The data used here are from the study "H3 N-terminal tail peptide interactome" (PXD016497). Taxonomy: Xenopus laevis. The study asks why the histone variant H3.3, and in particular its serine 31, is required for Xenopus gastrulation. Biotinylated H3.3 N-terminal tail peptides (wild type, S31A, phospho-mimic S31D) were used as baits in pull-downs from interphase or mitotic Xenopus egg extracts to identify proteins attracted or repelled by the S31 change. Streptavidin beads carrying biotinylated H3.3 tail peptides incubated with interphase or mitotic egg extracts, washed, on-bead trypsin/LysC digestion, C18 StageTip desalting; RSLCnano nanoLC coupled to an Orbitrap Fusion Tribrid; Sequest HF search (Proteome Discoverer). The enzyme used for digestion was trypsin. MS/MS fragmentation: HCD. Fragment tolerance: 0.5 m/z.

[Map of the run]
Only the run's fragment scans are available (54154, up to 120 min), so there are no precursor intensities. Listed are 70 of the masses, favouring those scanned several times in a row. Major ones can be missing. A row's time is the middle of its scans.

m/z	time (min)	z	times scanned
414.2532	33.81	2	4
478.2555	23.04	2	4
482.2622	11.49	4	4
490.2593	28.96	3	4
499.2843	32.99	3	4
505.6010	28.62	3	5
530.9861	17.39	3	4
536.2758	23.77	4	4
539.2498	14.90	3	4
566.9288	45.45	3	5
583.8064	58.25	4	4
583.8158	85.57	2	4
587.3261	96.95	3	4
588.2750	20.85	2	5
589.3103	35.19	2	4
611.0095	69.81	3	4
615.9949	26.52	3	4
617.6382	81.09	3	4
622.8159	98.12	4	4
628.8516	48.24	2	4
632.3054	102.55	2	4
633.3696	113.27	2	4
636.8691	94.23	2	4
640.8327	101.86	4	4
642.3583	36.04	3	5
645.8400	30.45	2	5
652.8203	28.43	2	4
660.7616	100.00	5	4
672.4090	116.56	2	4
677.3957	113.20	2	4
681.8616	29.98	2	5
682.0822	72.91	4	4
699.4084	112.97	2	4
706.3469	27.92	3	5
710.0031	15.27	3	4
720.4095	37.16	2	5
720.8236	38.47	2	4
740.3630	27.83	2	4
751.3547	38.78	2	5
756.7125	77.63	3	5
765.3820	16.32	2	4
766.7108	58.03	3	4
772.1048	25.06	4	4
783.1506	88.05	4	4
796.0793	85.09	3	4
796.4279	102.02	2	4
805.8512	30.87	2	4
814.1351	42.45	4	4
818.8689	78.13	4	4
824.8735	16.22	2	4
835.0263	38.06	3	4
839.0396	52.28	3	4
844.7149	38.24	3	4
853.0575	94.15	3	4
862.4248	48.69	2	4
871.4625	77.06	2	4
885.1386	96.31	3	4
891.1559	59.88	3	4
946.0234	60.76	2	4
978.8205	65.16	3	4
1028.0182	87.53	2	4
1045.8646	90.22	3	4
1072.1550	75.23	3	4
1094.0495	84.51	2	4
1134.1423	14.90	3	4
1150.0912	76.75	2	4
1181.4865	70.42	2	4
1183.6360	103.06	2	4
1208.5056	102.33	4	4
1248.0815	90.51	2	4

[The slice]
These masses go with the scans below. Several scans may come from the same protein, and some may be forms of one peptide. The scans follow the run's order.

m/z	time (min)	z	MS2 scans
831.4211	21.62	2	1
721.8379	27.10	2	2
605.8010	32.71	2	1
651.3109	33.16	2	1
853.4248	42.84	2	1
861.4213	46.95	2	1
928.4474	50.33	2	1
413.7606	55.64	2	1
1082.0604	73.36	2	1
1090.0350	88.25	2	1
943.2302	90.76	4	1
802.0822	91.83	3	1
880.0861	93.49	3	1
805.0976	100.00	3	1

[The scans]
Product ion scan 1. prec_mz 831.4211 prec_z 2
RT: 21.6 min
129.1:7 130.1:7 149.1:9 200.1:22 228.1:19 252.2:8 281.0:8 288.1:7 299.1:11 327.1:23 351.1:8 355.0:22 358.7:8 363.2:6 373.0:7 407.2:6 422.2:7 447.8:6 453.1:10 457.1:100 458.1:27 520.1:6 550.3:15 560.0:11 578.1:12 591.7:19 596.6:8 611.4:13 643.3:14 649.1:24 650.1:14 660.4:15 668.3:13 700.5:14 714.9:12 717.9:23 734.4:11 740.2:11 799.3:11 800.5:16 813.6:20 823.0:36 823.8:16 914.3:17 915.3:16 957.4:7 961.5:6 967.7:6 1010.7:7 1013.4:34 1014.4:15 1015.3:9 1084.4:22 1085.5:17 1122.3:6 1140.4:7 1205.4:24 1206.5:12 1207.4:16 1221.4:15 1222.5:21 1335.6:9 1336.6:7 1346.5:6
Interpreted peaks:
y4+: 457.1
y8+: 914.3
y9+: 1013.4
y10+: 1084.4
y11+: 1221.4
y11++: 611.4
y12+: 1335.6
y12++: 668.3
y13++: 717.9
b2+: 228.1
b3+: 327.1
b5+: 578.1
b6+: 649.1
b9+: 961.5
b11+: 1205.4
a2+: 200.1
a3+: 299.1
y4+ iso1: 458.1
y9+ iso1: 1014.4
y10+ iso1: 1085.5
b11+ iso1: 1206.5
y12+ iso1: 1336.6
Plausible peptides: {"NIVNHAVVNEDPNAR": 0.99}
Protein: Kinesin 13B (kif13b.L, B9UR70)

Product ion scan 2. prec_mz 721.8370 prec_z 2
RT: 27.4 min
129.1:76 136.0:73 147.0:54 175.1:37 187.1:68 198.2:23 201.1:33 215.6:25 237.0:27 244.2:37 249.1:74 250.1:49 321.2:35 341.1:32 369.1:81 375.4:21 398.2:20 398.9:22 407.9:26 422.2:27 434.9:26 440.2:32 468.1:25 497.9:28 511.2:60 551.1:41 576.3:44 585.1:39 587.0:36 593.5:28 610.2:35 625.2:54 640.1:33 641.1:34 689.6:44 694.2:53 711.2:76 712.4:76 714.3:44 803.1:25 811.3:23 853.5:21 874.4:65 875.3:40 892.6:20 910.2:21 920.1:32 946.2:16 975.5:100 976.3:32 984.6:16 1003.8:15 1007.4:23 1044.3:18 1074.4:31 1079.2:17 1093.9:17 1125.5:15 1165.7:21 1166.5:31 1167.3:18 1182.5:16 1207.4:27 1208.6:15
Interpreted peaks:
y1+: 175.1
y3+: 440.2
y4+: 511.2
y5+: 640.1
y6+: 711.2
y7+: 874.4
y8+: 975.5
y9+: 1074.4
b4+: 369.1
b5+: 468.1
y3-H2O+: 422.2
y10-H2O++: 593.5
b7-H2O+: 714.3
imm(Y): 136.0
y7+ iso1: 875.3
y8+ iso1: 976.3
Plausible peptides: {"[-17.0265]-QAGEVTYAEAHQR": 0.99}
Protein: RRM domain-containing protein (XELAEV_18015170mg, A0A974DHW3)

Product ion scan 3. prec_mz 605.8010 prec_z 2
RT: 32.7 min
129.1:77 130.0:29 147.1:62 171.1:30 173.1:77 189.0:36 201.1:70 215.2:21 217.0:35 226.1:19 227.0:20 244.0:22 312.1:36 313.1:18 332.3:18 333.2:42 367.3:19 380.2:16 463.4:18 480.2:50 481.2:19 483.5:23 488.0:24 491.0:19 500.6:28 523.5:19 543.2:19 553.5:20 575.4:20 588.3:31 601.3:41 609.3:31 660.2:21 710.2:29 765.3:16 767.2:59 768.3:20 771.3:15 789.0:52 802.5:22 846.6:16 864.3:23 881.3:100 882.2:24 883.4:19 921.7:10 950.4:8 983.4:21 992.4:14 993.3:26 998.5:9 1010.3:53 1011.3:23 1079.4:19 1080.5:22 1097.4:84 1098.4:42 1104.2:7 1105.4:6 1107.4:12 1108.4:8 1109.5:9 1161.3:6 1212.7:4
Interpreted peaks:
y1+: 147.1
y3+: 333.2
y4+: 480.2
y5+: 609.3
y6+: 710.2
y7+: 767.2
y8+: 881.3
y9+: 1010.3
y10+: 1097.4
b2+: 201.1
y1-H2O+: 129.1
y9-H2O+: 992.4
y9-NH3+: 993.3
y10-H2O+: 1079.4
b3-H2O+: 312.1
a2+: 173.1
y4+ iso1: 481.2
y7+ iso1: 768.3
y8+ iso1: 882.2
y9+ iso1: 1011.3
y10+ iso1: 1098.4
Plausible peptides: {"LSENGTEFSVK": 0.99}
Protein: Kinesin-like protein KIF11-B (kif11-b, P28025)

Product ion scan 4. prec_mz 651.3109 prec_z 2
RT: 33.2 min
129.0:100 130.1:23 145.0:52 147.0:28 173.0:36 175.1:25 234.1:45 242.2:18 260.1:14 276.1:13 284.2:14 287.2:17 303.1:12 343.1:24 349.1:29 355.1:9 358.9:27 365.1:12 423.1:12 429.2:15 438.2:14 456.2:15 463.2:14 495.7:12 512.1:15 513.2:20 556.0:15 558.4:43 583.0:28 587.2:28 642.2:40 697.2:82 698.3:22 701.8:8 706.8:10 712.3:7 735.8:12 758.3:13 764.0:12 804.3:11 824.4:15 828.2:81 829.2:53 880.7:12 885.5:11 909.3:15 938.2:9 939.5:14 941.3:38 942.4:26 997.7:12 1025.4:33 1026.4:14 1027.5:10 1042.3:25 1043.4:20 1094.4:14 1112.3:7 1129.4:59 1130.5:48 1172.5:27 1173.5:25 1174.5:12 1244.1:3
Interpreted peaks:
y1+: 175.1
y3+: 349.1
y4+: 512.1
y5+: 583.0
y6+: 697.2
y7+: 828.2
y8+: 941.3
y9+: 1042.3
y10+: 1129.4
b2+: 173.0
b3+: 260.1
y10-NH3+: 1112.3
b3-H2O+: 242.2
b4-H2O+: 343.1
b5-H2O+: 456.2
b6-H2O+: 587.2
a2+: 145.0
parent-H2O++: 642.2
y6+ iso1: 698.3
y7+ iso1: 829.2
y8+ iso1: 942.4
y9+ iso1: 1043.4
y10+ iso1: 1130.5
Plausible peptides: {"TASTLMNAYSSR": 0.99}
Protein: Kinesin-like protein KIF11-B (kif11-b, P28025) (or a close relative)

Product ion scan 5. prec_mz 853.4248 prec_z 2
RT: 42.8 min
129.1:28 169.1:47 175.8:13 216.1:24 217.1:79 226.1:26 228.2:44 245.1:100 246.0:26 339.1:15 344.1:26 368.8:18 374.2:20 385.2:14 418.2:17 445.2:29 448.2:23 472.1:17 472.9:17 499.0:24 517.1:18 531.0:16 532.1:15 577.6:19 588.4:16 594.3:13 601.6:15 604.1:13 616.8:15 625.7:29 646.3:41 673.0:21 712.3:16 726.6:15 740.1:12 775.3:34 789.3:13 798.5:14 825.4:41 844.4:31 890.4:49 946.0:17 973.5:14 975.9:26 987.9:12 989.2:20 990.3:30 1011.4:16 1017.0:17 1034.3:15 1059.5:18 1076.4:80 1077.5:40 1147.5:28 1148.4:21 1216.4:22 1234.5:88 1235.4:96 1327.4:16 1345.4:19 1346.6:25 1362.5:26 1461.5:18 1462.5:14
Interpreted peaks:
y3+: 374.2
y4+: 445.2
y6+: 646.3
y7+: 775.3
y8+: 890.4
y10+: 1076.4
y11+: 1147.5
y12+: 1234.5
y13+: 1362.5
b2+: 245.1
b3+: 344.1
b4+: 472.1
y1-H2O+: 129.1
a2+: 217.1
parent-H2O++: 844.4
y10+ iso1: 1077.5
y11+ iso1: 1148.4
Plausible peptides: {"IMVQSASVDENSALNK": 0.99}
Protein: Kinesin 13B (kif13b.L, B9UR70)

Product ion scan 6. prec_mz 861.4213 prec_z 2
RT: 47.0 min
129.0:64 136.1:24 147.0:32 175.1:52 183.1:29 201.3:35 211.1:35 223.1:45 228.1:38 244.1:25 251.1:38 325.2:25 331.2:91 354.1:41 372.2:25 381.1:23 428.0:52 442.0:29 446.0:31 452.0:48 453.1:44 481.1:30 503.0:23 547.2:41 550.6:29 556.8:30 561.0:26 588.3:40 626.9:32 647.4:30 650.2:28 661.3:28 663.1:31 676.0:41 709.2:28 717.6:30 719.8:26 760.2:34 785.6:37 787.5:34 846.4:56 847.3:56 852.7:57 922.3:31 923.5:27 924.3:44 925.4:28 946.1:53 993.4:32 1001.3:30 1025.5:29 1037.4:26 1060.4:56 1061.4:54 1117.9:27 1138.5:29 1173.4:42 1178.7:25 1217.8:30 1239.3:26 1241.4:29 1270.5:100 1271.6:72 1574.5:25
Interpreted peaks:
y1+: 147.0
y3+: 331.2
y5+: 547.2
y7+: 760.2
y8+: 847.3
y10+: 1060.4
y11+: 1173.4
y12+: 1270.5
b2+: 251.1
b4+: 452.0
y1-H2O+: 129.0
y4-H2O+: 442.0
a2+: 223.1
parent-H2O++: 852.7
imm(Y): 136.1
y12+ iso1: 1271.6
Plausible peptides: {"SYNSPINVSNVSEPSK": 0.99}
Protein: Serine/threonine-protein kinase greatwall (mastl, Q6NTJ3)

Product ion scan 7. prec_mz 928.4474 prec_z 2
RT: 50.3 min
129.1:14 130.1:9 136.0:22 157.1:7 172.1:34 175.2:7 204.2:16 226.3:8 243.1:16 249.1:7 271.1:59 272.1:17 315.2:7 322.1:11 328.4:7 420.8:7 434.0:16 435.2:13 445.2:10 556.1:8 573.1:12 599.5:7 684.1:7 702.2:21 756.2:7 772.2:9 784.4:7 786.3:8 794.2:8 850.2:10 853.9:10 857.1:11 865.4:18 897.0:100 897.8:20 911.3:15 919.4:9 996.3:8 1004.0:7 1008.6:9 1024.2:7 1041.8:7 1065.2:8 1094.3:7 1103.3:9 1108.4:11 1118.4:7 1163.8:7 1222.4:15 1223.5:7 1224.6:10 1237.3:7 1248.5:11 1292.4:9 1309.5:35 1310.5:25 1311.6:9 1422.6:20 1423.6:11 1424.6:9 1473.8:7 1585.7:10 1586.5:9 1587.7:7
Interpreted peaks:
y2+: 204.2
y4+: 445.2
y5+: 573.1
y6+: 702.2
y7+: 865.4
y9+: 1108.4
y10+: 1222.4
y11+: 1309.5
y12+: 1422.6
y13+: 1585.7
b2+: 172.1
b3+: 271.1
b4+: 434.0
y1-H2O+: 129.1
y3-NH3+: 315.2
y5-NH3+: 556.1
y11-NH3+: 1292.4
y13-H2O++: 784.4
a3+: 243.1
parent-H2O++: 919.4
imm(Y): 136.0
y10+ iso1: 1223.5
y11+ iso1: 1310.5
y12+ iso1: 1423.6
y13+ iso1: 1586.5
Plausible peptides: {"NGVYLSNENYEQLQGK": 0.99}
Protein: a variant or close relative of Kinesin-like protein KIF11-B (kif11-b, P28025)

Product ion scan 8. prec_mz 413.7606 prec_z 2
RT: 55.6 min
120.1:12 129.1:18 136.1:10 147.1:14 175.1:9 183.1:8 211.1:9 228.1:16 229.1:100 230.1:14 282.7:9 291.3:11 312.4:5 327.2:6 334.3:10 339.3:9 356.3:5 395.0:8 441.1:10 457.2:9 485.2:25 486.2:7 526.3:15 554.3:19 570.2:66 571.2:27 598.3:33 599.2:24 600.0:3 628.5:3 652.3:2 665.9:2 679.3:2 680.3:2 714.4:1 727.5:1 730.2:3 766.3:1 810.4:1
Interpreted peaks: -
Plausible peptides: unassigned

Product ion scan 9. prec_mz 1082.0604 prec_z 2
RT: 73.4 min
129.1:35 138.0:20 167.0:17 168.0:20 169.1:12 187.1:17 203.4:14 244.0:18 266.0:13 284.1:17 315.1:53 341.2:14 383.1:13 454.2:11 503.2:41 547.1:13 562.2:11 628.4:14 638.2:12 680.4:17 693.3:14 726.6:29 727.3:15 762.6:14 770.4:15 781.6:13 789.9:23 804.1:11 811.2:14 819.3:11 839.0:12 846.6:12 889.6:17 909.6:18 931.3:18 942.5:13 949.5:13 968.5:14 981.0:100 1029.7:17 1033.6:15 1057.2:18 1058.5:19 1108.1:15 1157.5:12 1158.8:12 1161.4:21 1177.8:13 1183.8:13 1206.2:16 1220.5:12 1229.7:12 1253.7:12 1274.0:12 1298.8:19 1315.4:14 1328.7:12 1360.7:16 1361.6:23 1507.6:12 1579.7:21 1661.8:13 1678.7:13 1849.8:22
Interpreted peaks:
y3+: 315.1
y5+: 503.2
y13+: 1360.7
y14+: 1507.6
y15++: 789.9
y19++: 981.0
y1-H2O+: 129.1
b7-H2O+: 638.2
a7+ or y12-H2O++: 628.4
Plausible peptides: {"TTPSVVAFSSEGERLVGMPAK": 0.99}
Protein: Stress-70 protein, mitochondrial (hspa9.S, Q7ZX34)

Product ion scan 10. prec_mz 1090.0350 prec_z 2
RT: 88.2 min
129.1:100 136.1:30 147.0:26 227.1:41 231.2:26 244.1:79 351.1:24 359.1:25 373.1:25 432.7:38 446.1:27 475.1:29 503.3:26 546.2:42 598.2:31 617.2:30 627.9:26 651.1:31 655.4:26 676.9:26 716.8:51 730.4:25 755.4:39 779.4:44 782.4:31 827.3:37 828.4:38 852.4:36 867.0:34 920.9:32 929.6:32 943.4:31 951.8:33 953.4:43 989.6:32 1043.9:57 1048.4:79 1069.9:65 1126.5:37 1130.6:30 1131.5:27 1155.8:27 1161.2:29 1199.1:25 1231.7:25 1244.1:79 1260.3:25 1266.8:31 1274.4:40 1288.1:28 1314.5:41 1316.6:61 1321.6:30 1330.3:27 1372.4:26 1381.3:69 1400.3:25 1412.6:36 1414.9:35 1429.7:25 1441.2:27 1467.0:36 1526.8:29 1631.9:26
Interpreted peaks:
y1+: 147.0
y5+: 546.2
y6+: 617.2
y7+: 730.4
y8+: 827.3
y11+: 1130.6
y14+: 1429.7
b2+: 129.1
b10+: 1048.4
y11+ iso1: 1131.5
Plausible peptides: {"AGFQDETGELSDTPLATLNAK as its M+1 isotope": 0.99}
Protein: Serine/threonine-protein kinase greatwall (mastl, Q6NTJ3)

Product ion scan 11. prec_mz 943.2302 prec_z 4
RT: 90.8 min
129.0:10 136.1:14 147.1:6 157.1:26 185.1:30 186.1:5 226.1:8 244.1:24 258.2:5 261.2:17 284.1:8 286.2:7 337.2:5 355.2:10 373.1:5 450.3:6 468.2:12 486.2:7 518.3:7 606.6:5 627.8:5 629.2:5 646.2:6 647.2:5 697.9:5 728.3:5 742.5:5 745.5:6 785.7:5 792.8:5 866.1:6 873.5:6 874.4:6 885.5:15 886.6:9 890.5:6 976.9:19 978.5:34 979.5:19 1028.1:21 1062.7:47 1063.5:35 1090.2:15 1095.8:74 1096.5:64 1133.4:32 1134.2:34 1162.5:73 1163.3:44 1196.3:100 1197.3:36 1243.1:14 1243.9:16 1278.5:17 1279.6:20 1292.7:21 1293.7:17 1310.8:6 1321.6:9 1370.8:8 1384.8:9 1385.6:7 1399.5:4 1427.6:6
Interpreted peaks:
y1+: 147.1
y2+: 261.2
y5+: 518.3
y6+: 646.2
y7+: 745.5
y8+: 873.5
y11+: 1243.9
y15++: 885.5
y17++: 978.5
y18++: 1028.1
y22++: 1279.6
y25+++: 976.9
y27+++: 1062.7
y28+++: 1095.8
y29+++: 1133.4
y30+++: 1162.5
y31+++: 1196.3
b2+: 185.1
b3+: 286.2
b5+: 486.2
b14++: 792.8
b24++: 1384.8
y1-H2O+: 129.0
y2-NH3+: 244.1
y6-NH3+: 629.2
b4-H2O+: 355.2
b5-H2O+: 468.2
b12-NH3+: 1310.8
b20-H2O++: 1134.2
a2+: 157.1
a3+: 258.2
Plausible peptides: {"ALTSLVEQVRDDQEMVGEQRLELQEQVQSGLNK": 0.99}
Protein: Kinesin-like protein KIF11-B (kif11-b, P28025)

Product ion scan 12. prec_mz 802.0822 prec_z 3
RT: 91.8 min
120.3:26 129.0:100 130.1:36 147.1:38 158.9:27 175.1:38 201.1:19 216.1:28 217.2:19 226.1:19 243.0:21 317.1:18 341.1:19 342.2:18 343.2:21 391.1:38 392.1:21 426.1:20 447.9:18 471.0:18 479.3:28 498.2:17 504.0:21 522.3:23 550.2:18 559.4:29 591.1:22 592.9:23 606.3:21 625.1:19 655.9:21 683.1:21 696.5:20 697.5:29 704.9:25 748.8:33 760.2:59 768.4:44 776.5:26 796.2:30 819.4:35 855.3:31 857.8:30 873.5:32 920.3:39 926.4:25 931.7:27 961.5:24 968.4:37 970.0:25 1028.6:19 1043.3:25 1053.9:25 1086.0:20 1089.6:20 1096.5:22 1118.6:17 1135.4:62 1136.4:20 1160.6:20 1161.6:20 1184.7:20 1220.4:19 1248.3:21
Interpreted peaks:
y1+: 147.1
y3+: 391.1
y6+: 606.3
y8+: 819.4
y9+: 920.3
y11+: 1135.4
y12++: 625.1
b11+: 1043.3
b11++: 522.3
y1-H2O+: 129.0
b5-H2O+: 471.0
parent-H2O+++: 796.2
y11+ iso1: 1136.4
Plausible peptides: {"ATSTQPVSAAELLSQTNVGASPFK": 0.90}
Protein: a variant or close relative of Kinesin 13B (kif13b.L, B9UR70)

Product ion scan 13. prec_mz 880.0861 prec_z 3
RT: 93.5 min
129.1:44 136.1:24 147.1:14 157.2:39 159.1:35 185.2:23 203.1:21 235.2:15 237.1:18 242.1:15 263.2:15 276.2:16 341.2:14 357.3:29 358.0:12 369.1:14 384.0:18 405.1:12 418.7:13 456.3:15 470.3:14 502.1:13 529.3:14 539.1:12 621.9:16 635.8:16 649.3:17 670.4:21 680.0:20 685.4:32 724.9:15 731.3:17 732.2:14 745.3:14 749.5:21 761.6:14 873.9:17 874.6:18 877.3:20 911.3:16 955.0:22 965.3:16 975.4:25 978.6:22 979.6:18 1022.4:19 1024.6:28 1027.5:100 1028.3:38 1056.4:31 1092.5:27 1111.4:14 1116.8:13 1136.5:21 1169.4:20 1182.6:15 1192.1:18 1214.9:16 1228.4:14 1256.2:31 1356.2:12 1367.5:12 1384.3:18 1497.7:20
Interpreted peaks:
y1+: 147.1
y2+: 276.2
y3+: 405.1
y3++: 203.1
y8+: 1056.4
y9+: 1169.4
y10+: 1256.2
y12+: 1497.7
y12++: 749.5
y17++: 1027.5
y17+++: 685.4
b2+: 185.2
b3+: 242.1
b5+: 470.3
y1-H2O+: 129.1
b17-H2O++: 911.3
b18-H2O++: 975.4
a2+: 157.2
Plausible peptides: {"ALGNNDPMQSILQSLEQQHEEEK": 0.99}
Protein: Kinesin 13B (kif13b.L, B9UR70)

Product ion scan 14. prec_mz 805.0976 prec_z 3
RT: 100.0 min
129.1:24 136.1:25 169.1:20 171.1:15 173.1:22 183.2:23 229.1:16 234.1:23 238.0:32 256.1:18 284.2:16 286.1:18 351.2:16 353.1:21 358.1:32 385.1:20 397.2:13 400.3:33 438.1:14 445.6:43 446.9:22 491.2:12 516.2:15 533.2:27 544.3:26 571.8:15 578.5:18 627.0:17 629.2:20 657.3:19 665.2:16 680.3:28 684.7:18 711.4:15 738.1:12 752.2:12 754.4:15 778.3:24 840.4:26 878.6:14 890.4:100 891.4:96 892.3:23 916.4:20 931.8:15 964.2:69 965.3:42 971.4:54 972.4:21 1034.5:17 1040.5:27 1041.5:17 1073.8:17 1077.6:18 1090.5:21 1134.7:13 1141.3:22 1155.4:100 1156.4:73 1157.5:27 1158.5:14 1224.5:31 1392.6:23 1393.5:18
Interpreted peaks:
y2+: 234.1
y4+: 533.2
y5+: 680.3
y6++: 397.2
y7+: 890.4
y7++: 445.6
y9+: 1090.5
y13++: 752.2
y16++: 916.4
b6+: 711.4
b7+: 840.4
b9+: 1040.5
b10+: 1155.4
b10++: 578.5
b11++: 627.0
b18++: 1034.5
y1-H2O+: 129.1
y4-NH3+: 516.2
y14-H2O++: 778.3
y17-H2O++: 971.4
b13-H2O+: 1392.6
b9+ iso1: 1041.5
b10+ iso1: 1156.4
b13-H2O+ iso1: 1393.5
Plausible peptides: {"ALIRQEEAEDPASIPIFWISK": 0.99}
Protein: Serine/threonine-protein kinase PLK1 (plk1, P70032)

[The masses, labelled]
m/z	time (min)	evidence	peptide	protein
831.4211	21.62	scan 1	NIVNHAVVNEDPNAR	kif13b.L
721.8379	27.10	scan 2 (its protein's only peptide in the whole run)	[-17.0265]-QAGEVTYAEAHQR	RRM domain-containing protein (A0A974DHW3) (rests on one peptide)
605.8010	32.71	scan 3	LSENGTEFSVK	kif11-b
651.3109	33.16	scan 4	TASTLMNAYSSR	kif11-b (or a close relative)
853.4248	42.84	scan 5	IMVQSASVDENSALNK	kif13b.L
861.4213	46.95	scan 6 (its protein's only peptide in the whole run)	SYNSPINVSNVSEPSK	mastl (rests on one peptide)
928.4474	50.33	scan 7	NGVYLSNENYEQLQGK	a variant or close relative of kif11-b
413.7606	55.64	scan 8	unlabelled	-
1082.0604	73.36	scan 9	TTPSVVAFSSEGERLVGMPAK	hspa9.S
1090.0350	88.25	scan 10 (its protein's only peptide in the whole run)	AGFQDETGELSDTPLATLNAK as its M+1 isotope	mastl (rests on one peptide)
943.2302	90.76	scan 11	ALTSLVEQVRDDQEMVGEQRLELQEQVQSGLNK	kif11-b
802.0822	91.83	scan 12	ATSTQPVSAAELLSQTNVGASPFK	a variant or close relative of kif13b.L
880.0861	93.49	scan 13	ALGNNDPMQSILQSLEQQHEEEK	kif13b.L
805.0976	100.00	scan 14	ALIRQEEAEDPASIPIFWISK	plk1

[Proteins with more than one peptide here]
- Scans 1, 5, 12 and 13: 4 peptides of Kinesin 13B (kif13b.L, B9UR70) or of its close relatives.
- Scans 3, 4, 7 and 11: 4 peptides of Kinesin-like protein KIF11-B (kif11-b, P28025) or of its close relatives.
- Scans 6 and 10: 2 peptides of Serine/threonine-protein kinase greatwall (mastl, Q6NTJ3). These scans cover residues 374-394 and 674-689 of its 887 residues.